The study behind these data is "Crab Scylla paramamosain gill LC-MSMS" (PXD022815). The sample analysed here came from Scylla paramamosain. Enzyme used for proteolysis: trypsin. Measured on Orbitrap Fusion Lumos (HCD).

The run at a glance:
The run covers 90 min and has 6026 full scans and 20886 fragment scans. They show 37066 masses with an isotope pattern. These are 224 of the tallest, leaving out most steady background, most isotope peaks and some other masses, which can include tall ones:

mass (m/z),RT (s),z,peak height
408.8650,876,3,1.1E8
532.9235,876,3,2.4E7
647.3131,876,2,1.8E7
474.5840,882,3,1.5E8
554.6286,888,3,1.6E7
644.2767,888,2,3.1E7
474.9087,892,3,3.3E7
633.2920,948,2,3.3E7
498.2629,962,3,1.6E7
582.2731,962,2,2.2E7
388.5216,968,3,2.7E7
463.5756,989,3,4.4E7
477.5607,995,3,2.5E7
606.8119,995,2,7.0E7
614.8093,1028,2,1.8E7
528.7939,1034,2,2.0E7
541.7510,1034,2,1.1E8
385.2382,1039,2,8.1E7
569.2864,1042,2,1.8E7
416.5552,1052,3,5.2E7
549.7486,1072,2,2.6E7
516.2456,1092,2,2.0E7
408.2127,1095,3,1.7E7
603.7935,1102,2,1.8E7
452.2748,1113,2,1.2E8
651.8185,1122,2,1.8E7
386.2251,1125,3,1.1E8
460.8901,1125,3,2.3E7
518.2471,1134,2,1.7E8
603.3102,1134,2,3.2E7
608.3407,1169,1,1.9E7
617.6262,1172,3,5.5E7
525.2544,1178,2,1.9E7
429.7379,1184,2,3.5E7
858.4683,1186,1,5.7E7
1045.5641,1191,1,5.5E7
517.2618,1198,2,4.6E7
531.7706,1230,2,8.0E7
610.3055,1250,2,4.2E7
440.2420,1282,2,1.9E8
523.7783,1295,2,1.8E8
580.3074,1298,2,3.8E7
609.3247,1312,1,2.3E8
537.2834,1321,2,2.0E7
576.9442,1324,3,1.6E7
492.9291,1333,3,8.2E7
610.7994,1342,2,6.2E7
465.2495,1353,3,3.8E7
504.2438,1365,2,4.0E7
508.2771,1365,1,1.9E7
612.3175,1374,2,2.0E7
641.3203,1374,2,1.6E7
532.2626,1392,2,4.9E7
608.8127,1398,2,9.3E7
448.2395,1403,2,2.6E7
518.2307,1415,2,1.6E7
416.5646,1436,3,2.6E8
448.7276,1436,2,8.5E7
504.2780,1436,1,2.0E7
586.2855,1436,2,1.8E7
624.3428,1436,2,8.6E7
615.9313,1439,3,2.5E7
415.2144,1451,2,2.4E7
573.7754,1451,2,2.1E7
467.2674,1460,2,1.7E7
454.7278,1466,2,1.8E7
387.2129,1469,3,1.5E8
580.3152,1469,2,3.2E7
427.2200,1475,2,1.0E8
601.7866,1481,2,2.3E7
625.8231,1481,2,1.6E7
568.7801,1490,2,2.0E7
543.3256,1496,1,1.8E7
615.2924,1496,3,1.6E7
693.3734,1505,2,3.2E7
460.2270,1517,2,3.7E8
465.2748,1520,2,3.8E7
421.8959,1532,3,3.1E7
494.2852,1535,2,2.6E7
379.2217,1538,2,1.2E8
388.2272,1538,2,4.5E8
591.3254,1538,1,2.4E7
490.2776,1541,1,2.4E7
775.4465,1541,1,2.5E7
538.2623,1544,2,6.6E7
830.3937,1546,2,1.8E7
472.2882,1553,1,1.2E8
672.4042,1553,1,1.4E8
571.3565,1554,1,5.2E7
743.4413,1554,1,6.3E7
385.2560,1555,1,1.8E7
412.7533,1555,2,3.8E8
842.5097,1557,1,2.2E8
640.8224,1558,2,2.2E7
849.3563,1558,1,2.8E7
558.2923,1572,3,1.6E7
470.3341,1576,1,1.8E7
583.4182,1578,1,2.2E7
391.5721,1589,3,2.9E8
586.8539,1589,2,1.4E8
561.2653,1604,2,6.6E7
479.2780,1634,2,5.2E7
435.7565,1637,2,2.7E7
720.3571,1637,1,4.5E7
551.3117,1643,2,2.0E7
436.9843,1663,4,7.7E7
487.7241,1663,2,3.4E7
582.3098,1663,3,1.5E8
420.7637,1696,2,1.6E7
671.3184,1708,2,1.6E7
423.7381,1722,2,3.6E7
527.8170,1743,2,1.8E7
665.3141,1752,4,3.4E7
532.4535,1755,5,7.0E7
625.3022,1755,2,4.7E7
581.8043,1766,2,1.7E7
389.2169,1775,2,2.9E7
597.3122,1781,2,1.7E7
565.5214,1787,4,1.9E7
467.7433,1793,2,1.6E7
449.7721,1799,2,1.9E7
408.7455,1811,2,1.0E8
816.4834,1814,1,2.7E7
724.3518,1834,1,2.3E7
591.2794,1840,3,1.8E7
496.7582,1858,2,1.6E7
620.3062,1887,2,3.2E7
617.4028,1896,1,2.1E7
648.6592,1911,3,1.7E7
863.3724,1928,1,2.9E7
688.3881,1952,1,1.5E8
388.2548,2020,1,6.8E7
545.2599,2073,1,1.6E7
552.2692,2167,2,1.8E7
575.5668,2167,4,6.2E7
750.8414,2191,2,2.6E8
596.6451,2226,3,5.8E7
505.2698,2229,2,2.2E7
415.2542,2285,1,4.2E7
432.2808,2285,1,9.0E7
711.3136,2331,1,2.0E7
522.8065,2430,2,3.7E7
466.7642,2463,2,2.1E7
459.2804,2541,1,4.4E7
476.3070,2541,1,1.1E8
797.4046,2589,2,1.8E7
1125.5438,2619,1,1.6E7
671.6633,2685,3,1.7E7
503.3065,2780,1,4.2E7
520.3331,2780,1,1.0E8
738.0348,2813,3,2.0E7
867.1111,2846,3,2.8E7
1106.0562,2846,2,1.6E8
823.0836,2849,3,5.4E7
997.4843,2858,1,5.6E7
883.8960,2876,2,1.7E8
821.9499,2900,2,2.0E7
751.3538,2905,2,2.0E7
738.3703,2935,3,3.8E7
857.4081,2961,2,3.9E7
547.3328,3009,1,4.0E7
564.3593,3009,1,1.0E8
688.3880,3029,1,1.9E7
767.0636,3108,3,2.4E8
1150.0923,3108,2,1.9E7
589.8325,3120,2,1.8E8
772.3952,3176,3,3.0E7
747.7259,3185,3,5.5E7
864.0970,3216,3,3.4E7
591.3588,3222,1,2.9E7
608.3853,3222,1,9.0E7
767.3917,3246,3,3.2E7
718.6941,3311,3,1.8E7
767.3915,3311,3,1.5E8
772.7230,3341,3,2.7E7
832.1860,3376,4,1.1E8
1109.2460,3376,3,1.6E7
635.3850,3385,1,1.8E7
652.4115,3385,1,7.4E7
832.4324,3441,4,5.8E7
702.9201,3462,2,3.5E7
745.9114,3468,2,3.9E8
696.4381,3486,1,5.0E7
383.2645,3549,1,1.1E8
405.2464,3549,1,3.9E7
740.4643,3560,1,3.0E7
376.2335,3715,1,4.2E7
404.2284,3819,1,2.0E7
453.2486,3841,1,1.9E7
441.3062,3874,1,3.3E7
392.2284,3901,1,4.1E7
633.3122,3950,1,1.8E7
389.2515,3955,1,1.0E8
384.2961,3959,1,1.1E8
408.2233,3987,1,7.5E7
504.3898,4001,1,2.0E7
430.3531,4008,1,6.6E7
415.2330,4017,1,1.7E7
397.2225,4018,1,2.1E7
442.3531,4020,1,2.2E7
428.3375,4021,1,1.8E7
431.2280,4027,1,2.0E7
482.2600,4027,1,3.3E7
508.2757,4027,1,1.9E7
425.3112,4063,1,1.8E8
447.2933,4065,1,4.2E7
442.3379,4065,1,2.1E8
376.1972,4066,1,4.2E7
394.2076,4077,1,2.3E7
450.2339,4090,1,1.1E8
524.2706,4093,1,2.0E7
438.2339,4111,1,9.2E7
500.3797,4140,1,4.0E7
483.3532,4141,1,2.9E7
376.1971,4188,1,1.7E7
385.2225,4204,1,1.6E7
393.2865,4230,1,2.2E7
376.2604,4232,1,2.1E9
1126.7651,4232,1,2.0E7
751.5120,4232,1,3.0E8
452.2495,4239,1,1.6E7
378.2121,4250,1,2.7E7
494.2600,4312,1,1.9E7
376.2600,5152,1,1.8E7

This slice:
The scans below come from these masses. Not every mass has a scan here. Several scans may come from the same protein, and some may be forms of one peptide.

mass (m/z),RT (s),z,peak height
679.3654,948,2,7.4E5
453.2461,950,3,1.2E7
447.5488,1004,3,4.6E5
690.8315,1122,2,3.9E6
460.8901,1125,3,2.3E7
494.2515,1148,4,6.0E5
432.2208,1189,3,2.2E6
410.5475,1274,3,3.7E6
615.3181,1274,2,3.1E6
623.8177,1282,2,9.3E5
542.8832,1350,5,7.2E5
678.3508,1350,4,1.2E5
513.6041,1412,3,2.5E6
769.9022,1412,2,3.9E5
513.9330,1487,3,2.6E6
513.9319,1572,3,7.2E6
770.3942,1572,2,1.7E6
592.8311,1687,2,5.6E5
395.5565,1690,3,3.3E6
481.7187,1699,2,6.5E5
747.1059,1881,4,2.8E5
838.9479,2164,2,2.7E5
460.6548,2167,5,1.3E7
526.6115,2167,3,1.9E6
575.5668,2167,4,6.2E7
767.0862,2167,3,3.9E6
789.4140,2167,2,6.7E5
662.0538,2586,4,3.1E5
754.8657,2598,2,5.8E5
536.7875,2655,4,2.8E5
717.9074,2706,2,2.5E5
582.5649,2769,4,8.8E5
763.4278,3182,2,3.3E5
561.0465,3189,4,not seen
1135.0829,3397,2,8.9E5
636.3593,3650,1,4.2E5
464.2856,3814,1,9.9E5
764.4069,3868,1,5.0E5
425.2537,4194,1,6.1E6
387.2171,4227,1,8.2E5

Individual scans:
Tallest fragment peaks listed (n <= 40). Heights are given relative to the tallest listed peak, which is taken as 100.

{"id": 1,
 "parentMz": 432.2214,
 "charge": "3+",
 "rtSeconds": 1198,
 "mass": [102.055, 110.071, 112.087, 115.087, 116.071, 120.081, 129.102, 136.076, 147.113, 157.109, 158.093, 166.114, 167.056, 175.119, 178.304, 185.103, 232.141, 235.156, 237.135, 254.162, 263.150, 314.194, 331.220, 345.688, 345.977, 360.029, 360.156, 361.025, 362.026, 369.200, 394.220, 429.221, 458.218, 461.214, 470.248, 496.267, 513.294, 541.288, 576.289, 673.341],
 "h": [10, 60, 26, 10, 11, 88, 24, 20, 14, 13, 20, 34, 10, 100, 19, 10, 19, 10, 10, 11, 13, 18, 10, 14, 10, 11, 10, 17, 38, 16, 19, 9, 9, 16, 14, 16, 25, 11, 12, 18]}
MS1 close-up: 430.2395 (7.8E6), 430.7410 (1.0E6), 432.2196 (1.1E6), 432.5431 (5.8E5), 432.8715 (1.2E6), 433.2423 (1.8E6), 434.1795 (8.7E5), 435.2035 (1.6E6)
Labelled peaks:
112.087 → immonium R-NH3
120.081 → immonium F
157.109 → y(1)-H2O
158.093 → y(1)-NH3
166.114 → y(2)(2+)
175.119 → y(1)
237.135 → b(2)-NH3
254.162 → b(2)
314.194 → y(2)-NH3
331.220 → y(2)
345.688 → y(5)(2+)
360.156 → internal PFD
394.220 → b(4)-CH4SO
429.221 → y(3)-NH3
458.218 → b(4)
541.288 → b(5)-CH4SO
576.289 → y(4)-NH3
673.341 → y(5)-NH3
Sequences that fit:
1. RPM[+15.9949]GFPFDRR, medium
2. RPMGYPFDRR, very low
More than one peptide fits the precursor and some of the fragments.

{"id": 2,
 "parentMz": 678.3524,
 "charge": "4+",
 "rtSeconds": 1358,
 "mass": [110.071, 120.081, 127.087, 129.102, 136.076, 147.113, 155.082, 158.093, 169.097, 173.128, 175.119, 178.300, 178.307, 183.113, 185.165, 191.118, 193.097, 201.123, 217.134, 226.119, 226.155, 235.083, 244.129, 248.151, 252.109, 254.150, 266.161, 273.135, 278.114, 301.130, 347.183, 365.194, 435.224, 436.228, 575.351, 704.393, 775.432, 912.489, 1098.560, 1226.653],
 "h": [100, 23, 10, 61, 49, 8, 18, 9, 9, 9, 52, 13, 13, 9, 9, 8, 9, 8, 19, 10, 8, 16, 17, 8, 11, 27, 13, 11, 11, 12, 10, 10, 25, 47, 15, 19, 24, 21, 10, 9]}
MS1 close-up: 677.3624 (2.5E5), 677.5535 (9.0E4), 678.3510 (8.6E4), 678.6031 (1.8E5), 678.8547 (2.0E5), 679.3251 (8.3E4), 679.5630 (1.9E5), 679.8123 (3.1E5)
Labelled peaks:
110.071 → immonium H
120.081 → immonium F
136.076 → immonium Y
158.093 → y(1)-NH3
173.128 → internal TV-CO
175.119 → y(1)
183.113 → internal TV-H2O
201.123 → internal TV
226.155 → internal KP
252.109 → internal NH
266.161 → internal HK
273.135 → internal HY-CO
278.114 → internal YN
301.130 → internal HY
347.183 → b(3)-H2O
365.194 → b(3)
575.351 → y(5)
704.393 → y(6)
775.432 → y(7)
912.489 → y(8)
1098.560 → y(10)
1226.653 → y(11)
Sequences that fit:
1. LNHKPFGYNIHYKADHAETVTVR, fairly high

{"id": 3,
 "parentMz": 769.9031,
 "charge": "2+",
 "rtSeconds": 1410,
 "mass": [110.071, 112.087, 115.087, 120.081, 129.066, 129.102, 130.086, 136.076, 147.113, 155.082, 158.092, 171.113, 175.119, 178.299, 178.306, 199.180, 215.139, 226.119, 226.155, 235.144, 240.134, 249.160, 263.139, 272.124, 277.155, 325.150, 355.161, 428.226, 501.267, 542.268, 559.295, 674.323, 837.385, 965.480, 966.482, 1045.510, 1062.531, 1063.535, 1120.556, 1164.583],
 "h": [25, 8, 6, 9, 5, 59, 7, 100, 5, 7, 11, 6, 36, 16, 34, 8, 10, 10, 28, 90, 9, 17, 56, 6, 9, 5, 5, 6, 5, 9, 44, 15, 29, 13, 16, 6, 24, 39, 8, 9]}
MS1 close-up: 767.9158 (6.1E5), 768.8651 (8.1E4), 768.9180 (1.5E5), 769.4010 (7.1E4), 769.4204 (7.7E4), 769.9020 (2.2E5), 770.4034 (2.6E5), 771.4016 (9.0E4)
Labelled peaks:
112.087 → immonium R-NH3
136.076 → immonium Y
158.092 → y(1)-NH3
175.119 → y(1)
215.139 → internal LT
226.155 → internal PK
235.144 → a(2)
249.160 → internal YL-CO
263.139 → b(2)
277.155 → internal YL
428.226 → y(4)-NH3
542.268 → y(5)-NH3
559.295 → y(5)
674.323 → y(6)
837.385 → y(7)
965.480 → y(8)
1045.510 → y(9)-NH3
1062.531 → y(9)
Sequences that fit:
1. VYLTPKYDNNGVR, high

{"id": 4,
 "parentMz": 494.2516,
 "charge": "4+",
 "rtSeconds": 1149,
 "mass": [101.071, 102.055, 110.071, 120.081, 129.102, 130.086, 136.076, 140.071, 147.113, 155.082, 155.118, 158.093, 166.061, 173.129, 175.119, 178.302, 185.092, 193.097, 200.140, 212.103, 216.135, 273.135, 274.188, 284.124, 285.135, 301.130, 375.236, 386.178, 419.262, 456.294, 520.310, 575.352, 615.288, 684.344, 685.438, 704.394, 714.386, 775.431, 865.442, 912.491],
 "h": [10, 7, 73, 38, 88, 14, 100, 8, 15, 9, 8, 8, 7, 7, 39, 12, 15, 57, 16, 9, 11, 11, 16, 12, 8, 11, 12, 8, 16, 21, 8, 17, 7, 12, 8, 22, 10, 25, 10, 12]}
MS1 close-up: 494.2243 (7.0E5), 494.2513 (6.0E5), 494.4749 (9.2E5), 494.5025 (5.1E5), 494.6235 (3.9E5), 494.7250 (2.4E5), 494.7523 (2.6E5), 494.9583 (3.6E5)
Against scan 2, the neutral mass is about 736.40 Da lighter. The peaks in common include scan 2's y(1), y(5), y(6), y(7) and y(8).
Labelled peaks:
102.055 → immonium E
110.071 → immonium H
136.076 → immonium Y
158.093 → y(1)-NH3
175.119 → y(1)
193.097 → a(2)
200.140 → internal KA
273.135 → internal HY-CO
274.188 → y(2)
301.130 → internal HY
375.236 → y(3)
456.294 → y(4)-H2O
575.352 → y(5)
704.394 → y(6)
775.431 → y(7)
912.491 → y(8)
Sequences that fit:
1. GYNIHYKADHAETVTVR, fairly high

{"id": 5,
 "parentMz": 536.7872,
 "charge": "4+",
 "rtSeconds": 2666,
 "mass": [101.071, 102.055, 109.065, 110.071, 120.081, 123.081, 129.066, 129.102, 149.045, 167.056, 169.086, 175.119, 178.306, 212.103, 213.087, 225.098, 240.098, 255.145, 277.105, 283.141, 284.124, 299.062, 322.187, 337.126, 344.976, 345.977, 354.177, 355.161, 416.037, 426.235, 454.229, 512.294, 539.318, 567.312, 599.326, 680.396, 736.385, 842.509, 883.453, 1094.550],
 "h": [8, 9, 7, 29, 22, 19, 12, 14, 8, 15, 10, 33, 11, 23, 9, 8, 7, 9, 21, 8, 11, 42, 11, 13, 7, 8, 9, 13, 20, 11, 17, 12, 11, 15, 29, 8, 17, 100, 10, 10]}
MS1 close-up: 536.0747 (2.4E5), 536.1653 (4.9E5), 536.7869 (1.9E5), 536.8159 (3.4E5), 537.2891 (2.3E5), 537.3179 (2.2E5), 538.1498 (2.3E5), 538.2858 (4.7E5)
Labelled peaks:
101.071 → immonium Q
102.055 → immonium E
110.071 → immonium H
120.081 → immonium F
175.119 → y(1)
284.124 → internal PN[+0.9840]A
355.161 → internal EQP
454.229 → internal PN[+0.9840]AAV
512.294 → y(4)
539.318 → a(6)
567.312 → b(6)
599.326 → y(5)
680.396 → b(7)
736.385 → y(6)
883.453 → y(7)
1094.550 → y(9)
Sequences that fit:
1. IPN[+0.9840]AAVLLEQPNFHSHTVR, medium

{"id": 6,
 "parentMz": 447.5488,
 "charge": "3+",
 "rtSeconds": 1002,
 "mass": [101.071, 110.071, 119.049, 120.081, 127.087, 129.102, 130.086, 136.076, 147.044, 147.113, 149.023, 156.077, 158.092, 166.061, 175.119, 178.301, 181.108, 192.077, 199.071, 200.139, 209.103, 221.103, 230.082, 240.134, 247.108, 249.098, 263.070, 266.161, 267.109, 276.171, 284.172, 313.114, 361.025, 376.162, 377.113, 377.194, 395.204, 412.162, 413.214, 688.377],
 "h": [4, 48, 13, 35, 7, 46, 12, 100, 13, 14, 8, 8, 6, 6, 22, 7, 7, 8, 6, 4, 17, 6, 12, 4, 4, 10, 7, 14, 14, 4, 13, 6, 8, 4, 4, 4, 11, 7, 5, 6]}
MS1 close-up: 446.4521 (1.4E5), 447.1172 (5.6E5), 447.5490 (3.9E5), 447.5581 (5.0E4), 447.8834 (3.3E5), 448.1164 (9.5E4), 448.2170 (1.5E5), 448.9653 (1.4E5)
Labelled peaks:
110.071 → immonium H
120.081 → immonium F
129.102 → y(1)-H2O
130.086 → y(1)-NH3
136.076 → immonium Y
147.113 → y(1)
247.108 → b(2)-CH4SO
249.098 → internal EH-H2O
263.070 → internal M[+15.9949]D
266.161 → y(2)-H2O
267.109 → internal EH
276.171 → internal FK
284.172 → y(2)
377.113 → internal M[+15.9949]DN
395.204 → y(3)-H2O
413.214 → y(3)
688.377 → y(5)
Sequences that fit:
1. YM[+15.9949]DNIFKEHK, fairly high

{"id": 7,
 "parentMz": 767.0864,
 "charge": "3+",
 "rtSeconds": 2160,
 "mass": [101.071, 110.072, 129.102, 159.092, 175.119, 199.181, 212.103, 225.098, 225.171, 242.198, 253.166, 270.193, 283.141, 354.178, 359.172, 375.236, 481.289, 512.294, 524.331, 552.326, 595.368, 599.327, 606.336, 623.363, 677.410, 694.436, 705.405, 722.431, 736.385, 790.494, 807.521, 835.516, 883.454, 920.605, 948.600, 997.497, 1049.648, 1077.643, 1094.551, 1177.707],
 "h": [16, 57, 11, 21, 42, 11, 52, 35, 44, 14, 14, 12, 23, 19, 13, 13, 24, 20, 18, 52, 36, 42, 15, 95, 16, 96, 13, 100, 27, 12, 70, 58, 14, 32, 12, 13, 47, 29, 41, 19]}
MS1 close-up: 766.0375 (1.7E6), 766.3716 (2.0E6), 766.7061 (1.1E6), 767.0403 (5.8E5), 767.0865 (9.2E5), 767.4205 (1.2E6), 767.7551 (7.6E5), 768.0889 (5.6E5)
Labelled peaks:
101.071 → immonium Q
110.072 → immonium H
175.119 → y(1)
212.103 → internal PN
225.098 → internal HS
242.198 → a(2)
253.166 → b(2)-NH3
270.193 → b(2)
283.141 → internal PNA
354.178 → internal PNAA
359.172 → internal PNF
375.236 → y(3)
481.289 → b(4)
512.294 → y(4)
524.331 → a(5)
552.326 → b(5)
595.368 → a(6)
599.327 → y(5)
606.336 → b(6)-NH3
623.363 → b(6)
694.436 → a(7)
705.405 → b(7)-NH3
722.431 → b(7)
736.385 → y(6)
807.521 → a(8)
835.516 → b(8)
883.454 → y(7)
920.605 → a(9)
948.600 → b(9)
997.497 → y(8)
1049.648 → a(10)
1077.643 → b(10)
1094.551 → y(9)
Sequences that fit:
1. RIPNAAVLLEQPNFHSHTVR, high

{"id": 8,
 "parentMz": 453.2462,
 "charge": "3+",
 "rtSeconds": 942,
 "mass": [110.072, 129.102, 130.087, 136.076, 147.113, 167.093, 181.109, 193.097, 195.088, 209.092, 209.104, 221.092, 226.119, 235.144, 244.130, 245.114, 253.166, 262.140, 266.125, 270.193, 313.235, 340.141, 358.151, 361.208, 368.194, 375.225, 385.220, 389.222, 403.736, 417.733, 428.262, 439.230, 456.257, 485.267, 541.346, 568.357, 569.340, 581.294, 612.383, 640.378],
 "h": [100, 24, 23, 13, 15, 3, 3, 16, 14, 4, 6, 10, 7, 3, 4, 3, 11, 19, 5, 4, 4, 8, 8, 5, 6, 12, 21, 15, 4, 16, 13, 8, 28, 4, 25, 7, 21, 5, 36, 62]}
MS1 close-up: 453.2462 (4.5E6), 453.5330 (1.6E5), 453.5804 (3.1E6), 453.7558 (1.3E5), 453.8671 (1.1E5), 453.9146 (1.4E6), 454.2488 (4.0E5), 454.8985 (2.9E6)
Labelled peaks:
110.072 → immonium H
129.102 → y(1)-H2O
130.087 → y(1)-NH3
136.076 → immonium Y
147.113 → y(1)
167.093 → internal HG-CO
181.109 → y(3)(2+)
193.097 → internal GY-CO
195.088 → internal HG
209.104 → internal AH
221.092 → internal GY
244.130 → y(2)-H2O
245.114 → y(2)-NH3
253.166 → b(2)-NH3
262.140 → y(2)
266.125 → internal AHG
270.193 → b(2)
358.151 → internal HGY
361.208 → y(3)
368.194 → b(3)-NH3
385.220 → b(3)
389.222 → b(7)(2+)
417.733 → b(8)(2+)
428.262 → a(4)
439.230 → b(4)-NH3
456.257 → b(4)
541.346 → a(5)
569.340 → b(5)
581.294 → y(5)
612.383 → a(6)
640.378 → b(6)
Sequences that fit:
1. IRDAIAHGYVDK, high

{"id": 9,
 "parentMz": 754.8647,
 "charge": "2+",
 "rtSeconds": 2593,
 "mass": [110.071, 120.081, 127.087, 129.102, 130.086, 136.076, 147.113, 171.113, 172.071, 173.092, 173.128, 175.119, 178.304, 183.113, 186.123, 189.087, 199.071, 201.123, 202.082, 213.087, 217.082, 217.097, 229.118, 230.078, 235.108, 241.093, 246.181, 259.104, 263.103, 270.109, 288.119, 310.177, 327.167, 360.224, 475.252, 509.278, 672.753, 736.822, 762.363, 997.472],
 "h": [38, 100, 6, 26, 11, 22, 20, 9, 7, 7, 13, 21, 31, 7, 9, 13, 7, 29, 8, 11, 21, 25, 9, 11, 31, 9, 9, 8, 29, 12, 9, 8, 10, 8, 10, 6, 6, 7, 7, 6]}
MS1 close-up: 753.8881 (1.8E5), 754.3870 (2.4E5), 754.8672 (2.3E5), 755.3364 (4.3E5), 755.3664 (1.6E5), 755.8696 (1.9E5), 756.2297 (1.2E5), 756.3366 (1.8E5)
Labelled peaks:
120.081 → immonium F
129.102 → y(1)-H2O
130.086 → y(1)-NH3
147.113 → y(1)
235.108 → a(2)
241.093 → internal GNS-H2O
246.181 → y(2)
259.104 → internal GNS
263.103 → b(2)
270.109 → internal DTA-H2O
288.119 → internal DTA
360.224 → y(3)
475.252 → y(4)
762.363 → y(7)
Sequences that fit:
1. FDLGNSLDTADNVK, fairly high

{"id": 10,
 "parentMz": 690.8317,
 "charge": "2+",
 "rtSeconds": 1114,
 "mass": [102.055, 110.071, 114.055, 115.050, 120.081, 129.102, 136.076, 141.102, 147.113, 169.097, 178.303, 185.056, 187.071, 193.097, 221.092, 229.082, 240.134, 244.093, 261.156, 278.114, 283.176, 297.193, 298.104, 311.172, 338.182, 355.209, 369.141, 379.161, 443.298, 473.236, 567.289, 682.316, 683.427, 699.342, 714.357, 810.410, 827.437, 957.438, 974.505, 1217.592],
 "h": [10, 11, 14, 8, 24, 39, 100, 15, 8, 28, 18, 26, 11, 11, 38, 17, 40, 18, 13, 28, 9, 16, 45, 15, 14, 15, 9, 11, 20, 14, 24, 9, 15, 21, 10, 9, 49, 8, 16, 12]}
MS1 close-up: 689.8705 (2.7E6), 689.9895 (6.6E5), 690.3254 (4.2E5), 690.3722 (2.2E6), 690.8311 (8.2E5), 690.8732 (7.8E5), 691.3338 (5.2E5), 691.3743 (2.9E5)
Labelled peaks:
102.055 → immonium E
115.050 → internal GG
120.081 → immonium F
129.102 → y(1)-H2O
136.076 → immonium Y
147.113 → y(1)
187.071 → internal GE
193.097 → a(2)
221.092 → b(2)
244.093 → internal GGE
261.156 → y(2)
278.114 → b(3)
355.209 → internal PTR
473.236 → y(4)
567.289 → internal PTRPD
682.316 → parent-NH3(2+)
810.410 → y(7)-NH3
827.437 → y(7)
974.505 → y(8)
1217.592 → y(11)
Sequences that fit:
1. YGGEFPTRPDNK, high

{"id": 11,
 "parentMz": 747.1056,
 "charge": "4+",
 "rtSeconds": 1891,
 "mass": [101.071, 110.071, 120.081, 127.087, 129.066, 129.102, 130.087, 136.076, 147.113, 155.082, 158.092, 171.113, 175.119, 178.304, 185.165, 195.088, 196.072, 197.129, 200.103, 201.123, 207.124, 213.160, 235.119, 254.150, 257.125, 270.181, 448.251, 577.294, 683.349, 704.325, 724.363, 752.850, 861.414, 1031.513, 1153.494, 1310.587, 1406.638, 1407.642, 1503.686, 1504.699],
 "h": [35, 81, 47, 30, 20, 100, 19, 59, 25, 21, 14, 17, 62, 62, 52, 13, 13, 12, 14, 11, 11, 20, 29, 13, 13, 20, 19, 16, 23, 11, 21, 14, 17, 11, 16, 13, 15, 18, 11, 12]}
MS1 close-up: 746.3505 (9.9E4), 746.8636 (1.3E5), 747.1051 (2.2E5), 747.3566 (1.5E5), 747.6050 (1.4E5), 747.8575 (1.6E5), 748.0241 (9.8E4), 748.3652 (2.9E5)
Labelled peaks:
101.071 → immonium Q
110.071 → immonium H
120.081 → immonium F
158.092 → y(1)-NH3
175.119 → y(1)
185.165 → a(2)
213.160 → b(2)
254.150 → internal PGV
257.125 → internal GAQ
270.181 → b(3)
448.251 → y(4)
577.294 → y(5)
724.363 → y(6)
861.414 → y(7)
1153.494 → y(9)
1406.638 → y(12)
1407.642 → y(12)+i
1503.686 → y(13)
1504.699 → y(13)+i
Sequences that fit:
1. VLGAQADPHGKFNM[+15.9949]PPGVM[+31.9898]EHFETATR, very low

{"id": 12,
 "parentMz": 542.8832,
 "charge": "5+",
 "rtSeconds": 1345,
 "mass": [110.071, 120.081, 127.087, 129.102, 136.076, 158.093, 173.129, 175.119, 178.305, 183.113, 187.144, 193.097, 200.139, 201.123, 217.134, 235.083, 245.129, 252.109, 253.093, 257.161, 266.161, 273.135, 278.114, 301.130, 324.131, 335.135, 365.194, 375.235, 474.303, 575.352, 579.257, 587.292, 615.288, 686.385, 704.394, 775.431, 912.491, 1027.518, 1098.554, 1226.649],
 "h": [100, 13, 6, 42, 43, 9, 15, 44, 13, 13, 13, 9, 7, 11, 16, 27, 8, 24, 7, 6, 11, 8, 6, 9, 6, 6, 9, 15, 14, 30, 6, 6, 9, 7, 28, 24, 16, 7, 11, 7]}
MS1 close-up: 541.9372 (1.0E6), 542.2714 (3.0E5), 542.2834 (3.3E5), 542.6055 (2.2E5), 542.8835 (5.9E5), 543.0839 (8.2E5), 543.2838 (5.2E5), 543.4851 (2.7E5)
The same neutral mass as scan 2, in a different charge state and at about the same time. The peaks in common include that scan's b(3), y(1), y(5), y(6), y(7), y(8), y(10) and y(11).
Labelled peaks:
110.071 → immonium H
120.081 → immonium F
136.076 → immonium Y
158.093 → y(1)-NH3
173.129 → internal TV-CO
175.119 → y(1)
183.113 → internal TV-H2O
200.139 → a(2)
201.123 → internal TV
217.134 → internal PF-CO
245.129 → internal PF
252.109 → internal NH
253.093 → internal DH
257.161 → y(2)-NH3
266.161 → internal HK
273.135 → internal HY-CO
278.114 → internal YN
301.130 → internal HY
324.131 → internal ADH
335.135 → internal GYN
365.194 → b(3)
375.235 → y(3)
474.303 → y(4)
575.352 → y(5)
579.257 → internal PFGYN
686.385 → y(6)-H2O
704.394 → y(6)
775.431 → y(7)
912.491 → y(8)
1027.518 → y(9)
1098.554 → y(10)
1226.649 → y(11)
Sequences that fit:
1. LNHKPFGYNIHYKADHAETVTVR, high

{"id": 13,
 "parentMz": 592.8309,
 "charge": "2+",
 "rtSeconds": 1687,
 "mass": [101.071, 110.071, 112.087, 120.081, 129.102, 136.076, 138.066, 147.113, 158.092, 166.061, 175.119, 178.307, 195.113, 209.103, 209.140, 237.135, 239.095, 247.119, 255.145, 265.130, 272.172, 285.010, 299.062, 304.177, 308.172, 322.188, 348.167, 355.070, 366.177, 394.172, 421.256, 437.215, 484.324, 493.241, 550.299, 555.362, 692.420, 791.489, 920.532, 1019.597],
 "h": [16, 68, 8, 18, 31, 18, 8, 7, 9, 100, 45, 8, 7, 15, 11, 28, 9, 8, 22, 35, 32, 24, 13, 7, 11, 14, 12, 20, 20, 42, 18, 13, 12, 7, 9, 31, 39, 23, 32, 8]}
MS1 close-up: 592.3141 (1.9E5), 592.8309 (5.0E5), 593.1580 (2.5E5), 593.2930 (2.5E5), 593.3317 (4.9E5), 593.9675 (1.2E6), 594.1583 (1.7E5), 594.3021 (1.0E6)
Labelled peaks:
110.071 → immonium H
112.087 → immonium R-NH3
138.066 → a(1)
158.092 → y(1)-NH3
166.061 → b(1)
175.119 → y(1)
209.103 → internal HA
237.135 → a(2)
247.119 → b(2)-H2O
255.145 → y(2)-NH3
265.130 → b(2)
272.172 → y(2)
308.172 → internal VHA
322.188 → internal HAL
366.177 → a(3)
394.172 → b(3)
421.256 → internal VHAL
437.215 → internal EVHA
484.324 → y(4)
493.241 → b(4)
555.362 → y(5)
692.420 → y(6)
791.489 → y(7)
920.532 → y(8)
1019.597 → y(9)
Sequences that fit:
1. [+27.9949]-HVEVHALVPR, fairly high

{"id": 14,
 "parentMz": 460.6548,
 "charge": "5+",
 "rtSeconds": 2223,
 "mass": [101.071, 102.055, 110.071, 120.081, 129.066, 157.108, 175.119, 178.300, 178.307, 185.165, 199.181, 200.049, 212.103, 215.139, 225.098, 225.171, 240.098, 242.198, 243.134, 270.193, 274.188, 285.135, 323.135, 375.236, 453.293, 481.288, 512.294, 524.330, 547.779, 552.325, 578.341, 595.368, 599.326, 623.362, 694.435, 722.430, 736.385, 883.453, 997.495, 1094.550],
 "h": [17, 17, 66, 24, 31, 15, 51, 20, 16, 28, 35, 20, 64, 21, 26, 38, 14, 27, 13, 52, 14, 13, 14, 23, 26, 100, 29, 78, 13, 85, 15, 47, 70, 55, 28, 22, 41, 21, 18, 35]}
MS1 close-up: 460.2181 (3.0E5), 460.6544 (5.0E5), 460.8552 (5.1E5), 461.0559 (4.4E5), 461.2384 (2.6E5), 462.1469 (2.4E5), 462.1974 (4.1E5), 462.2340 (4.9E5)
Same neutral mass as scan 7, at another charge. The peaks in common include scan 7's y(1), y(3), y(4), y(5), y(6), y(7), y(8) and y(9).
Labelled peaks:
101.071 → immonium Q
102.055 → immonium E
110.071 → immonium H
120.081 → immonium F
157.108 → y(1)-H2O
175.119 → y(1)
212.103 → internal PN
215.139 → internal LE-CO
225.098 → internal HS
242.198 → a(2)
243.134 → internal LE
270.193 → b(2)
274.188 → y(2)
285.135 → internal FH
375.236 → y(3)
453.293 → a(4)
481.288 → b(4)
512.294 → y(4)
524.330 → a(5)
547.779 → y(9)(2+)
552.325 → b(5)
595.368 → a(6)
599.326 → y(5)
623.362 → b(6)
694.435 → a(7)
722.430 → b(7)
736.385 → y(6)
883.453 → y(7)
997.495 → y(8)
1094.550 → y(9)
Sequences that fit:
1. RIPNAAVLLEQPNFHSHTVR, high

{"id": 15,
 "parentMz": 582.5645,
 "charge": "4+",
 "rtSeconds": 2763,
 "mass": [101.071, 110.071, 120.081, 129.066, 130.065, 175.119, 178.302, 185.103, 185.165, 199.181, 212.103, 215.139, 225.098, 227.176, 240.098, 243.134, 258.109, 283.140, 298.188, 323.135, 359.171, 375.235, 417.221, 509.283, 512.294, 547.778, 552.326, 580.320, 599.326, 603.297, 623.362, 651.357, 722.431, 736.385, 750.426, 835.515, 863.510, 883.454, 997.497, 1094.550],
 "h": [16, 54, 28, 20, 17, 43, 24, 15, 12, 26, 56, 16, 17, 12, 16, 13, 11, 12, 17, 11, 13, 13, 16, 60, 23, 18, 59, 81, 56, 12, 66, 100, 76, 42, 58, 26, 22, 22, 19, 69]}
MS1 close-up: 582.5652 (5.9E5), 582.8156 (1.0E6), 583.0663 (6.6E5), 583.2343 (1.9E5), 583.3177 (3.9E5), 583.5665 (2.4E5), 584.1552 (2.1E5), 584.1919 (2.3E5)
Relative to scan 14, this peptide measures about 27.99 Da heavier. Shared peaks include scan 14's y(3), y(4), y(5), y(6), y(7), y(8), y(9) and y(9)(2+). Moved by the same mass: that scan's b(2) to 298.188, b(4) to 509.283, b(5) to 580.320, b(6) to 651.357, b(7) to 750.426.
Labelled peaks:
101.071 → immonium Q
110.071 → immonium H
120.081 → immonium F
175.119 → y(1)
185.103 → b(1)
199.181 → internal LL-CO
212.103 → internal PN
215.139 → internal LE-CO
225.098 → internal HS
227.176 → internal LL
240.098 → internal EQ-H2O
243.134 → internal LE
258.109 → internal EQ
283.140 → internal PNA
298.188 → b(2)
359.171 → internal PNF
375.235 → y(3)
509.283 → b(4)
512.294 → y(4)
547.778 → y(9)(2+)
552.326 → a(5)
580.320 → b(5)
599.326 → y(5)
603.297 → y(10)-NH3(2+)
623.362 → a(6)
651.357 → b(6)
722.431 → a(7)
736.385 → y(6)
750.426 → b(7)
835.515 → a(8)
863.510 → b(8)
883.454 → y(7)
997.497 → y(8)
1094.550 → y(9)
Sequences that fit:
1. [+27.9949]-RIPNAAVLLEQPNFHSHTVR, fairly high

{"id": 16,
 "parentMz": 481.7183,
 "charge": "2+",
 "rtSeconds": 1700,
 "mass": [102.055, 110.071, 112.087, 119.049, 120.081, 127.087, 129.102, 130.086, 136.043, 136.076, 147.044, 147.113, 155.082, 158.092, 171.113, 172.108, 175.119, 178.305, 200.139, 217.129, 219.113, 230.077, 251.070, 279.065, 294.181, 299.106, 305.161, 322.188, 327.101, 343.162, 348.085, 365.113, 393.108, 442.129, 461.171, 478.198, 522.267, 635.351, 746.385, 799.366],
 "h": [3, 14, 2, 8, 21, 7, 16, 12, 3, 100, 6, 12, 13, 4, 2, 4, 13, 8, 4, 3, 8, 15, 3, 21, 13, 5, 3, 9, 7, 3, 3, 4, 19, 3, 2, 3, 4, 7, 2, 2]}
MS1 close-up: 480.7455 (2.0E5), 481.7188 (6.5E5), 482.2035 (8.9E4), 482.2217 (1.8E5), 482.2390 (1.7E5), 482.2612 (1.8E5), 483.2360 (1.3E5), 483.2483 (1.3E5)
Labelled peaks:
120.081 → immonium F
129.102 → y(1)-H2O
130.086 → y(1)-NH3
136.076 → immonium Y
147.113 → y(1)
230.077 → internal DN
251.070 → internal M[+31.9898]D-CO
279.065 → internal M[+31.9898]D
294.181 → y(2)
299.106 → a(2)
327.101 → b(2)
343.162 → internal DNI
393.108 → internal M[+31.9898]DN
442.129 → b(3)
799.366 → y(6)
Sequences that fit:
1. YM[+31.9898]DNIFK, fairly high

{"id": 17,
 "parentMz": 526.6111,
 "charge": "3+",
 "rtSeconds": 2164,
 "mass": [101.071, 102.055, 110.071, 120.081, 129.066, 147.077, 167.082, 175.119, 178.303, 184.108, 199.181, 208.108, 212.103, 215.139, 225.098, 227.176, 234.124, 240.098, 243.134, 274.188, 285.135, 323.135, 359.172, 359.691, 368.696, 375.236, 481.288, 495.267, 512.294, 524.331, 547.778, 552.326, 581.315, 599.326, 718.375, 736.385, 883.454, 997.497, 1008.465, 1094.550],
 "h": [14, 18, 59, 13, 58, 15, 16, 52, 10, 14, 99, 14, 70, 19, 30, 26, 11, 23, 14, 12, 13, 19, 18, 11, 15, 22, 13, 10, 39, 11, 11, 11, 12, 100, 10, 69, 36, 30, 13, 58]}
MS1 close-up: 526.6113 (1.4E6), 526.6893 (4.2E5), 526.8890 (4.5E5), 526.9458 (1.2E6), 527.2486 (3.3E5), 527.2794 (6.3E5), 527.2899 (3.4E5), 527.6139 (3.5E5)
Compared with scan 7, the neutral mass is about 721.43 Da lighter. The two peak together, so the shorter may have broken off the longer in the ion source. Recurring here: that scan's y(1), y(3), y(4), y(5), y(6), y(7), y(8) and y(9). Shifted by that mass: that scan's b(9) to 227.176 (b(2) here).
Labelled peaks:
101.071 → immonium Q
102.055 → immonium E
110.071 → immonium H
120.081 → immonium F
175.119 → y(1)
184.108 → internal PN-CO
199.181 → a(2)
212.103 → internal PN
215.139 → internal LE-CO
225.098 → internal HS
227.176 → b(2)
243.134 → internal LE
274.188 → y(2)
285.135 → internal FH
359.172 → internal PNF
359.691 → y(6)-H2O(2+)
368.696 → y(6)(2+)
375.236 → y(3)
495.267 → y(4)-NH3
512.294 → y(4)
547.778 → y(9)(2+)
581.315 → y(5)-H2O
599.326 → y(5)
718.375 → y(6)-H2O
736.385 → y(6)
883.454 → y(7)
997.497 → y(8)
1094.550 → y(9)
Sequences that fit:
1. LLEQPNFHSHTVR, high

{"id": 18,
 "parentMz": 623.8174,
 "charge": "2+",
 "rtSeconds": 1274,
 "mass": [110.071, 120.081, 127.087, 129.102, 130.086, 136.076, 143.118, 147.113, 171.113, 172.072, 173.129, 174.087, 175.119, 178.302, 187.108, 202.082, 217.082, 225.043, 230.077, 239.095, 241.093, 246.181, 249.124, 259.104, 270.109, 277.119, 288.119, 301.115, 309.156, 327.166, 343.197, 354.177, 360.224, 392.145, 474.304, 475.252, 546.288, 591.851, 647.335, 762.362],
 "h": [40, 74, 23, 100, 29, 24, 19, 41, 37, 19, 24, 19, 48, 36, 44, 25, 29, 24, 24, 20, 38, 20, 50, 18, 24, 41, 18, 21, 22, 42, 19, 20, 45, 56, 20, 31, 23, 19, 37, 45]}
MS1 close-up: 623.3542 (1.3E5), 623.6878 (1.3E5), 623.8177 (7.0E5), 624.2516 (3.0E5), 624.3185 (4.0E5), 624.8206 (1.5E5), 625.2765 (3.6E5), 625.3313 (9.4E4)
Relative to scan 9, the neutral mass is about 262.09 Da lighter. The peaks in common include scan 9's y(1), y(2), y(3), y(4) and y(7).
Labelled peaks:
129.102 → y(1)-H2O
130.086 → y(1)-NH3
143.118 → a(2)
147.113 → y(1)
171.113 → b(2)
241.093 → internal GNS-H2O
246.181 → y(2)
259.104 → internal GNS
270.109 → internal DTA-H2O
288.119 → internal DTA
301.115 → internal ADN
343.197 → y(3)-NH3
354.177 → b(4)-H2O
360.224 → y(3)
475.252 → y(4)
546.288 → y(5)
647.335 → y(6)
762.362 → y(7)
Sequences that fit:
1. LGNSLDTADNVK, high

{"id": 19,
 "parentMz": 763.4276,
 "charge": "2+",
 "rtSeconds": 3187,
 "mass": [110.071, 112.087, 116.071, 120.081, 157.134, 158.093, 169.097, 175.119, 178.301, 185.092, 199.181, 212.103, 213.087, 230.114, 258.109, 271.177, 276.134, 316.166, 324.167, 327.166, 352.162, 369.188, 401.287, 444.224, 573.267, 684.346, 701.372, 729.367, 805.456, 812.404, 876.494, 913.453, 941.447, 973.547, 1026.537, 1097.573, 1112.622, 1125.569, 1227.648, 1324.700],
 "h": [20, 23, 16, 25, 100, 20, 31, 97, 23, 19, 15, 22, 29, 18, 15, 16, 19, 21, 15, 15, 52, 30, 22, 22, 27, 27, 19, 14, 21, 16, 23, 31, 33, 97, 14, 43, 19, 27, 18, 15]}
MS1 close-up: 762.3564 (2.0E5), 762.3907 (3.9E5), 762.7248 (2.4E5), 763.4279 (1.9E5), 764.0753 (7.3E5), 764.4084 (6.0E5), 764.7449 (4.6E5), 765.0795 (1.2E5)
Labelled peaks:
112.087 → immonium R-NH3
120.081 → immonium F
157.134 → a(2)
158.093 → y(1)-NH3
169.097 → internal PA
175.119 → y(1)
185.092 → internal PD-CO
213.087 → internal PD
230.114 → internal QE-CO
258.109 → internal QE
271.177 → y(2)-NH3
276.134 → internal FQ
316.166 → internal PAF
369.188 → internal PDR
401.287 → y(3)
444.224 → internal PAFQ
573.267 → internal PAFQE
684.346 → internal PDRPAF
805.456 → y(6)
876.494 → y(7)
973.547 → y(8)
1097.573 → a(10)
1112.622 → y(9)-NH3
1125.569 → b(10)
1227.648 → y(10)-NH3
1324.700 → y(11)-NH3
Sequences that fit:
1. AIPDRPAFQELIR, fairly high

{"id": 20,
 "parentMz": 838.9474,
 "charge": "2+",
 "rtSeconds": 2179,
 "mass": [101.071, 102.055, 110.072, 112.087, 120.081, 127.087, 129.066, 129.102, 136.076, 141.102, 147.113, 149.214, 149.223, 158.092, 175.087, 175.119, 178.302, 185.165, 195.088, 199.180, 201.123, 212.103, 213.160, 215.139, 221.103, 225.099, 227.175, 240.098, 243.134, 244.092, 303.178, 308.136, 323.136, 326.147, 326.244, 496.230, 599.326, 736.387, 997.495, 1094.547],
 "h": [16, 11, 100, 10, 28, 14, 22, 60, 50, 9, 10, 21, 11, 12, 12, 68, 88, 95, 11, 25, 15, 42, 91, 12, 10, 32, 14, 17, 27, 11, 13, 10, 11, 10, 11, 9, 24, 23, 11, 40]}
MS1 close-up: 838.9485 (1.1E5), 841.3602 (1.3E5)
Compared with scan 17, the neutral mass is about 99.07 Da heavier. The peaks in common include that scan's y(1), y(5), y(6), y(8) and y(9). Shifted by that mass: scan 17's b(2) to 326.244 (b(3) here).
Labelled peaks:
101.071 → immonium Q
102.055 → immonium E
110.072 → immonium H
112.087 → immonium R-NH3
120.081 → immonium F
158.092 → y(1)-NH3
175.119 → y(1)
185.165 → a(2)
199.180 → internal LL-CO
201.123 → internal TV
212.103 → internal PN
213.160 → b(2)
215.139 → internal LE-CO
225.099 → internal HS
227.175 → internal LL
243.134 → internal LE
308.136 → internal SHT-H2O
326.147 → internal SHT
326.244 → b(3)
496.230 → internal PNFH
599.326 → y(5)
736.387 → y(6)
997.495 → y(8)
1094.547 → y(9)
Sequences that fit:
1. VLLEQPNFHSHTVR, high

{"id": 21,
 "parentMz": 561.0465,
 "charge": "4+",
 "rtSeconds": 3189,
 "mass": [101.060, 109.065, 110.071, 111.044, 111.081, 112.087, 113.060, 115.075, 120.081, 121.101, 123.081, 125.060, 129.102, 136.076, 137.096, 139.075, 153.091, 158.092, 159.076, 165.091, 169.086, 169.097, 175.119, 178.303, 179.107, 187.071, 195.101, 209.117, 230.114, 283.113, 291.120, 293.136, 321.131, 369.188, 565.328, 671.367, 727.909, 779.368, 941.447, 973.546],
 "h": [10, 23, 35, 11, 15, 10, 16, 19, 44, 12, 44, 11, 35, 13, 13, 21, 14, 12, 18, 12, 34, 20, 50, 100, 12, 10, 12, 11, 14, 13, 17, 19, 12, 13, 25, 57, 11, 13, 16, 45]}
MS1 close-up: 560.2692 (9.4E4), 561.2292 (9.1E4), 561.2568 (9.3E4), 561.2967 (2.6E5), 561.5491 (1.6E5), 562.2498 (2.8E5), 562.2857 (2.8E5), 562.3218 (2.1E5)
Labelled peaks:
112.087 → immonium R-NH3
120.081 → immonium F
158.092 → y(1)-NH3
159.076 → a(2)
175.119 → y(1)
187.071 → b(2)
369.188 → internal PDR
565.328 → y(9)(2+)
671.367 → y(11)(2+)
727.909 → y(12)(2+)
973.546 → y(8)
Sequences that fit:
1. DATQSNVAIPDRPAFQELIR, fairly high

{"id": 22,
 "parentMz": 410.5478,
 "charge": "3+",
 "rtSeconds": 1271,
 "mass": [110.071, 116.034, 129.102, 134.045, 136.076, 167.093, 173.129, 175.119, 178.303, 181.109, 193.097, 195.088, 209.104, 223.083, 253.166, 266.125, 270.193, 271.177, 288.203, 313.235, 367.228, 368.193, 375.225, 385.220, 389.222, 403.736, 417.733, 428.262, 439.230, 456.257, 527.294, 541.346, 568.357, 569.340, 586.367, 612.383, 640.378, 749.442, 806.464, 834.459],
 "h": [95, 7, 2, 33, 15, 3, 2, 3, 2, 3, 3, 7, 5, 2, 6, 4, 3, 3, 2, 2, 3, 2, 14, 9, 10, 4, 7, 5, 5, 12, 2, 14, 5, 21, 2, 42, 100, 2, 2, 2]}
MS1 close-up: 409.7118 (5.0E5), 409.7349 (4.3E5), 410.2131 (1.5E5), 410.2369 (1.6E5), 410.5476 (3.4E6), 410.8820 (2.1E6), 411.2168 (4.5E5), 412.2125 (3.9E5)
Against scan 8, the neutral mass is about 128.10 Da lighter. Shared peaks include scan 8's b(2), b(3), b(4), b(5), b(6), b(7)(2+) and b(8)(2+). Moved by the same mass: scan 8's y(2) to 134.045 (y(1) here).
Labelled peaks:
110.071 → immonium H
116.034 → y(1)-H2O
134.045 → y(1)
136.076 → immonium Y
167.093 → internal HG-CO
181.109 → internal AH-CO
195.088 → internal HG
209.104 → internal AH
253.166 → b(2)-NH3
266.125 → internal AHG
270.193 → b(2)
368.193 → b(3)-NH3
385.220 → b(3)
389.222 → b(7)(2+)
417.733 → b(8)(2+)
428.262 → a(4)
439.230 → b(4)-NH3
456.257 → b(4)
541.346 → a(5)
569.340 → b(5)
612.383 → a(6)
640.378 → b(6)
806.464 → a(8)
834.459 → b(8)
Sequences that fit:
1. IRDAIAHGYVD, high

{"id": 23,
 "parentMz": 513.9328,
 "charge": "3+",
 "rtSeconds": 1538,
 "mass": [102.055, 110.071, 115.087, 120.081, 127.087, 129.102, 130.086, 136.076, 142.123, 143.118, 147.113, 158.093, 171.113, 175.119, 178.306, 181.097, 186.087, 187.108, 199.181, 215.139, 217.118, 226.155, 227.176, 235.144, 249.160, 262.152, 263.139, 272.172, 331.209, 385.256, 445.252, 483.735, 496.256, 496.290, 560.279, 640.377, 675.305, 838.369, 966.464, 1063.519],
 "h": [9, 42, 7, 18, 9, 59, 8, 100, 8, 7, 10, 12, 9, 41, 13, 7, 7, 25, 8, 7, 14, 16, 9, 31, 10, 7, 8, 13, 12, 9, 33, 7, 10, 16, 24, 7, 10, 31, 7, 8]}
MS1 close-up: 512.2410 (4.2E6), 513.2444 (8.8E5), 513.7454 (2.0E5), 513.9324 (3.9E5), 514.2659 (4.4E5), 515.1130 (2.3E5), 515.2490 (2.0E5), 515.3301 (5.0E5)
Relative to scan 3, this peptide measures about 0.98 Da heavier. The peaks in common include that scan's b(2) and y(1). Moved by the same mass: that scan's y(5) to 560.279, y(6) to 675.305, y(7) to 838.369, y(8) to 966.464, y(9) to 1063.519.
Labelled peaks:
136.076 → immonium Y
158.093 → y(1)-NH3
175.119 → y(1)
215.139 → internal LT
226.155 → internal PK
235.144 → a(2)
263.139 → b(2)
331.209 → y(3)
445.252 → y(4)
483.735 → y(8)(2+)
560.279 → y(5)
675.305 → y(6)
838.369 → y(7)
966.464 → y(8)
1063.519 → y(9)
Sequences that fit:
1. VYLTPKYDN[+0.9840]NGVR, fairly high
2. VYLTPKYDNN[+0.9840]GVR, very low
These differ only in where the modification sits.

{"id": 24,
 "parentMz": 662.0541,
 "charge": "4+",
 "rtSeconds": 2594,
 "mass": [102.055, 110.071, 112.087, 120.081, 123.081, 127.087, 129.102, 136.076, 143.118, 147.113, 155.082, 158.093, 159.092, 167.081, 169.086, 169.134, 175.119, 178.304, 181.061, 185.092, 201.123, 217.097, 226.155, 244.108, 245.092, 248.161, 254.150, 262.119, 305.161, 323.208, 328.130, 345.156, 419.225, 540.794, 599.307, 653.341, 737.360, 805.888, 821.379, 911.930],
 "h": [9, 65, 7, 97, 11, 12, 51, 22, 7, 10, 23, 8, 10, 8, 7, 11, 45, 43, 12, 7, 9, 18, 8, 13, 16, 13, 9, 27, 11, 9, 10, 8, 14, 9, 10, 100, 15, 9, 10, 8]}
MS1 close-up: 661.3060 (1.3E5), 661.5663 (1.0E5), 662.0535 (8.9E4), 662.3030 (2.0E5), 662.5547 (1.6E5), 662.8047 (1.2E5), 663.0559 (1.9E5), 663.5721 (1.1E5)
Labelled peaks:
102.055 → immonium E
110.071 → immonium H
112.087 → immonium R-NH3
120.081 → immonium F
127.087 → internal PG-CO
155.082 → internal PG
158.093 → y(1)-NH3
167.081 → internal PS-H2O
175.119 → y(1)
185.092 → internal PS
244.108 → b(2)-H2O
245.092 → b(2)-NH3
254.150 → internal PGV
262.119 → b(2)
305.161 → y(2)-NH3
345.156 → b(3)-CH4SO
599.307 → y(10)(2+)
653.341 → y(5)
737.360 → y(12)(2+)
805.888 → y(13)(2+)
Sequences that fit:
1. FNM[+15.9949]PPGVM[+15.9949]EHFETATRDPSFFR, fairly high

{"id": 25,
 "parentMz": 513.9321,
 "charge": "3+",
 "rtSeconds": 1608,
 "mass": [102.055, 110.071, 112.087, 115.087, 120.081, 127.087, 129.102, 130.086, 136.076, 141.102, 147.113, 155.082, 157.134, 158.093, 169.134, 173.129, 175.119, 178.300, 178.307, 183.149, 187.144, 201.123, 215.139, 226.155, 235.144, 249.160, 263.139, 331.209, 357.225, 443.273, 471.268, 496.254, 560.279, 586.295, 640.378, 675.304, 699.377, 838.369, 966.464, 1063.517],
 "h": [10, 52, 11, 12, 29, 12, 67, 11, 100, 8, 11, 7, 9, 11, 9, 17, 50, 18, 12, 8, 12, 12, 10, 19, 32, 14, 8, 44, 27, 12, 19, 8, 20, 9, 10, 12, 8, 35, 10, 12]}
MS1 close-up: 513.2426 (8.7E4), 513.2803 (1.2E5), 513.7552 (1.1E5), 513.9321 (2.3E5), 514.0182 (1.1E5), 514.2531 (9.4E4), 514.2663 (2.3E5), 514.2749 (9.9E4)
The same precursor as scan 23. A modification may sit on another residue here, which would move the fragments between the two sites. Shared peaks include that scan's b(2), y(1), y(3), y(5), y(6), y(7), y(8) and y(9).
Labelled peaks:
112.087 → immonium R-NH3
136.076 → immonium Y
158.093 → y(1)-NH3
175.119 → y(1)
187.144 → internal LT-CO
215.139 → internal LT
226.155 → internal PK
235.144 → a(2)
263.139 → b(2)
331.209 → y(3)
560.279 → y(5)
675.304 → y(6)
838.369 → y(7)
966.464 → y(8)
1063.517 → y(9)
Sequences that fit:
1. VYLTPKYDNN[+0.9840]GVR, fairly high

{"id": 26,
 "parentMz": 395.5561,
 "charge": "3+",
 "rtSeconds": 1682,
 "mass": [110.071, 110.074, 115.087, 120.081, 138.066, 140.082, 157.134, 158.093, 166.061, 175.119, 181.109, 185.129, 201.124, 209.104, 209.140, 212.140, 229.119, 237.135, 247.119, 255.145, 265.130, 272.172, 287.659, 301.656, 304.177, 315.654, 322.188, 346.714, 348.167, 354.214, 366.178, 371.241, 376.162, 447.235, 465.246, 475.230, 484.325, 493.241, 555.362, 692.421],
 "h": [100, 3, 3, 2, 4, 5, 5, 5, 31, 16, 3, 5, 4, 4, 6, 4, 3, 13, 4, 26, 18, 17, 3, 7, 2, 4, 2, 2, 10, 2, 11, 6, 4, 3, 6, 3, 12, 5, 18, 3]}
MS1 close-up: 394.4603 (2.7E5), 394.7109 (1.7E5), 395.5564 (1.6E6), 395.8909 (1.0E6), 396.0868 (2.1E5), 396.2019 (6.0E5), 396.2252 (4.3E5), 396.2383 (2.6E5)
Same neutral mass as scan 13, in a different charge state and at about the same time. The peaks in common include scan 13's b(1), b(2), b(4), y(1), y(2), y(4), y(5) and y(6).
Labelled peaks:
110.071 → immonium H
138.066 → a(1)
157.134 → internal AL-CO
158.093 → y(1)-NH3
166.061 → b(1)
175.119 → y(1)
181.109 → internal HA-CO
185.129 → internal AL
201.124 → internal VE-CO
209.104 → internal HA
229.119 → internal VE
237.135 → a(2)
255.145 → y(2)-NH3
265.130 → b(2)
272.172 → y(2)
315.654 → b(5)(2+)
322.188 → internal HAL
346.714 → y(6)(2+)
354.214 → y(3)-NH3
366.178 → a(3)
371.241 → y(3)
376.162 → b(3)-H2O
465.246 → a(4)
475.230 → b(4)-H2O
484.325 → y(4)
493.241 → b(4)
555.362 → y(5)
692.421 → y(6)
Sequences that fit:
1. [+27.9949]-HVEVHALVPR, medium

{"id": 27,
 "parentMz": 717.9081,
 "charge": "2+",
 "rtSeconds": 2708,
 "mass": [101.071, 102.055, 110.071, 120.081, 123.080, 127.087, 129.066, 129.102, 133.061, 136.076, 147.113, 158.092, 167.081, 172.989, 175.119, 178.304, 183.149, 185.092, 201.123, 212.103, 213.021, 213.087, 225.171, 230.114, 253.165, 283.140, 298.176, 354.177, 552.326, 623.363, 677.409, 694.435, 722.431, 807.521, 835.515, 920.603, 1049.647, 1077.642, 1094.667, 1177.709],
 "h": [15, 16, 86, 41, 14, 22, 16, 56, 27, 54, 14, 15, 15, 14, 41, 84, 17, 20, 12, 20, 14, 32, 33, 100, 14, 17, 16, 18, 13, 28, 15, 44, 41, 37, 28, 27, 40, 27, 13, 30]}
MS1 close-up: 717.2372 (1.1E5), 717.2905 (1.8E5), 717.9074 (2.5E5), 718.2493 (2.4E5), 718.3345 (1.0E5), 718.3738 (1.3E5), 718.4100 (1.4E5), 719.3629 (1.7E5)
Against scan 7, this peptide measures about 864.44 Da lighter. Shared peaks include scan 7's b(5), b(6), b(7), b(8) and b(10). Moved by the same mass: scan 7's y(8) to 133.061 (y(1) here), y(9) to 230.114 (y(2) here).
Labelled peaks:
101.071 → immonium Q
102.055 → immonium E
133.061 → y(1)
212.103 → y(2)-H2O
213.087 → y(2)-NH3
230.114 → y(2)
253.165 → b(2)-NH3
283.140 → internal PNA
354.177 → internal PNAA
552.326 → b(5)
623.363 → b(6)
694.435 → a(7)
722.431 → b(7)
807.521 → a(8)
835.515 → b(8)
1049.647 → a(10)
1077.642 → b(10)
Sequences that fit:
1. RIPNAAVLLEQPN, high

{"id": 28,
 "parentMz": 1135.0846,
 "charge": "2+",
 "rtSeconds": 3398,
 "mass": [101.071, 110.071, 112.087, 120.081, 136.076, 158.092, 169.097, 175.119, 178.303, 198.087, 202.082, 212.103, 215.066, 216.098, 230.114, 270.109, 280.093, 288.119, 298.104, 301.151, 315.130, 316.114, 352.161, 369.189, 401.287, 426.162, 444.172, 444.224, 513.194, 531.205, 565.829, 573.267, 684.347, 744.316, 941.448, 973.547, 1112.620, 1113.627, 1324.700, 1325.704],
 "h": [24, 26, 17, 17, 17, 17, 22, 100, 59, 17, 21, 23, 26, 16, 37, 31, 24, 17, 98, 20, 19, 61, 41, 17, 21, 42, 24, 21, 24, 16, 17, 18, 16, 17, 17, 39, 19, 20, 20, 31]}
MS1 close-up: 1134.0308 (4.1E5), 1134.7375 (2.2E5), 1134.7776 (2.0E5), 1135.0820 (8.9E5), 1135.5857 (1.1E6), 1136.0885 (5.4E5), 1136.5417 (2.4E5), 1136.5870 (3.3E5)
Labelled peaks:
101.071 → immonium Q
112.087 → immonium R-NH3
120.081 → immonium F
158.092 → y(1)-NH3
169.097 → internal PA
175.119 → y(1)
198.087 → internal QS-H2O
202.082 → internal SN
212.103 → internal TQ-H2O
215.066 → b(2)
216.098 → internal QS
230.114 → internal TQ
288.119 → a(3)
298.104 → b(3)-H2O
301.151 → internal ATQ
316.114 → b(3)
369.189 → internal PDR
401.287 → y(3)
426.162 → b(4)-H2O
444.172 → b(4)
444.224 → internal PAFQ
513.194 → b(5)-H2O
531.205 → b(5)
573.267 → internal PAFQE
684.347 → internal PDRPAF
744.316 → b(7)
973.547 → y(8)
1112.620 → y(9)-NH3
1113.627 → y(9)-NH3+i
1324.700 → y(11)-NH3
1325.704 → y(11)-NH3+i
Sequences that fit:
1. [+27.9949]-DATQSNVAIPDRPAFQELIR, low

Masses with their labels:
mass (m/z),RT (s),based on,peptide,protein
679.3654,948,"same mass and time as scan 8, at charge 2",IRDAIAHGYVDK,Tyrosinase copper-binding domain-containing protein (A0AAW0UDF1)
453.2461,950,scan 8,IRDAIAHGYVDK,Tyrosinase copper-binding domain-containing protein (A0AAW0UDF1)
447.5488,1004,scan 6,YM[+15.9949]DNIFKEHK,Tyrosinase copper-binding domain-containing protein (A0AAW0UDF1)
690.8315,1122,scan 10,YGGEFPTRPDNK,Tyrosinase copper-binding domain-containing protein (A0AAW0UDF1)
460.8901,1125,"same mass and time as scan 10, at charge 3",YGGEFPTRPDNK,Tyrosinase copper-binding domain-containing protein (A0AAW0UDF1)
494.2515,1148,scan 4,GYNIHYKADHAETVTVR,Tyrosinase copper-binding domain-containing protein (A0AAW0UDF1)
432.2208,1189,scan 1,RPM[+15.9949]GFPFDRR (uncertain),"Tyrosinase copper-binding domain-containing protein (A0AAW0UDF1), if the peptide is right"
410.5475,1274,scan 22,IRDAIAHGYVD,Tyrosinase copper-binding domain-containing protein (A0AAW0UDF1)
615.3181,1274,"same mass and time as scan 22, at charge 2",IRDAIAHGYVD,Tyrosinase copper-binding domain-containing protein (A0AAW0UDF1)
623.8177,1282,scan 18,LGNSLDTADNVK,Tyrosinase copper-binding domain-containing protein (A0AAW0UDF1)
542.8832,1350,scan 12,LNHKPFGYNIHYKADHAETVTVR,Tyrosinase copper-binding domain-containing protein (A0AAW0UDF1)
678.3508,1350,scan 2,LNHKPFGYNIHYKADHAETVTVR,Tyrosinase copper-binding domain-containing protein (A0AAW0UDF1)
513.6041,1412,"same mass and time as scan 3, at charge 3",VYLTPKYDNNGVR,Tyrosinase copper-binding domain-containing protein (A0AAW0UDF1)
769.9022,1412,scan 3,VYLTPKYDNNGVR,Tyrosinase copper-binding domain-containing protein (A0AAW0UDF1)
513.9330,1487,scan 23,VYLTPKYDN[+0.9840]NGVR (site uncertain),Tyrosinase copper-binding domain-containing protein (A0AAW0UDF1)
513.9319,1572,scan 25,VYLTPKYDNN[+0.9840]GVR,Tyrosinase copper-binding domain-containing protein (A0AAW0UDF1)
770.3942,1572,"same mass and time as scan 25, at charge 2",VYLTPKYDNN[+0.9840]GVR,Tyrosinase copper-binding domain-containing protein (A0AAW0UDF1)
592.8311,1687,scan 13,[+27.9949]-HVEVHALVPR,Tyrosinase copper-binding domain-containing protein (A0AAW0UDF1)
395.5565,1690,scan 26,[+27.9949]-HVEVHALVPR (uncertain),"Tyrosinase copper-binding domain-containing protein (A0AAW0UDF1), if the peptide is right"
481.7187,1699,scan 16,YM[+31.9898]DNIFK,Tyrosinase copper-binding domain-containing protein (A0AAW0UDF1)
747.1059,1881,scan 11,VLGAQADPHGKFNM[+15.9949]PPGVM[+31.9898]EHFETATR (only a guess),"Tyrosinase copper-binding domain-containing protein (A0AAW0UDF1), if the peptide is right"
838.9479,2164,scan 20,VLLEQPNFHSHTVR,Tyrosinase copper-binding domain-containing protein (A0AAW0UDF1)
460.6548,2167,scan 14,RIPNAAVLLEQPNFHSHTVR,Tyrosinase copper-binding domain-containing protein (A0AAW0UDF1)
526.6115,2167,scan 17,LLEQPNFHSHTVR,Tyrosinase copper-binding domain-containing protein (A0AAW0UDF1)
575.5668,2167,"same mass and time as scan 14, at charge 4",RIPNAAVLLEQPNFHSHTVR,Tyrosinase copper-binding domain-containing protein (A0AAW0UDF1)
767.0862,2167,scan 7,RIPNAAVLLEQPNFHSHTVR,Tyrosinase copper-binding domain-containing protein (A0AAW0UDF1)
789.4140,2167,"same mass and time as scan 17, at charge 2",LLEQPNFHSHTVR,Tyrosinase copper-binding domain-containing protein (A0AAW0UDF1)
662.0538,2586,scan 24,FNM[+15.9949]PPGVM[+15.9949]EHFETATRDPSFFR,Tyrosinase copper-binding domain-containing protein (A0AAW0UDF1)
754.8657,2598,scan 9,FDLGNSLDTADNVK,Tyrosinase copper-binding domain-containing protein (A0AAW0UDF1)
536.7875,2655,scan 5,IPN[+0.9840]AAVLLEQPNFHSHTVR (uncertain),"Tyrosinase copper-binding domain-containing protein (A0AAW0UDF1), if the peptide is right"
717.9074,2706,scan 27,RIPNAAVLLEQPN,Tyrosinase copper-binding domain-containing protein (A0AAW0UDF1)
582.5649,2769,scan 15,[+27.9949]-RIPNAAVLLEQPNFHSHTVR,Tyrosinase copper-binding domain-containing protein (A0AAW0UDF1)
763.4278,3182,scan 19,AIPDRPAFQELIR,Tyrosinase copper-binding domain-containing protein (A0AAW0UDF1)
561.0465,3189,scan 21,DATQSNVAIPDRPAFQELIR,Tyrosinase copper-binding domain-containing protein (A0AAW0UDF1)
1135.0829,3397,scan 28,[+27.9949]-DATQSNVAIPDRPAFQELIR (only a guess),"Tyrosinase copper-binding domain-containing protein (A0AAW0UDF1), if the peptide is right"
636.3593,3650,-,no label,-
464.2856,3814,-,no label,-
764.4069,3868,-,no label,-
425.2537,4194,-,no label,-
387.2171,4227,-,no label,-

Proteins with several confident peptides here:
- Scans 2, 3, 4, 6, 7, 8, 9, 10, 12, 13, 14, 15, 16, 17, 18, 19, 20, 21, 22, 23, 24, 25 and 27: 18 peptides of Tyrosinase copper-binding domain-containing protein (O3P69_004988, A0AAW0UDF1). These scans cover residues 277-288, 309-320, 374-395, 399-408, 443-502, 532-551 and 638-657 of its 834 residues. Scans 1, 5, 11, 26 and 28 may belong here too.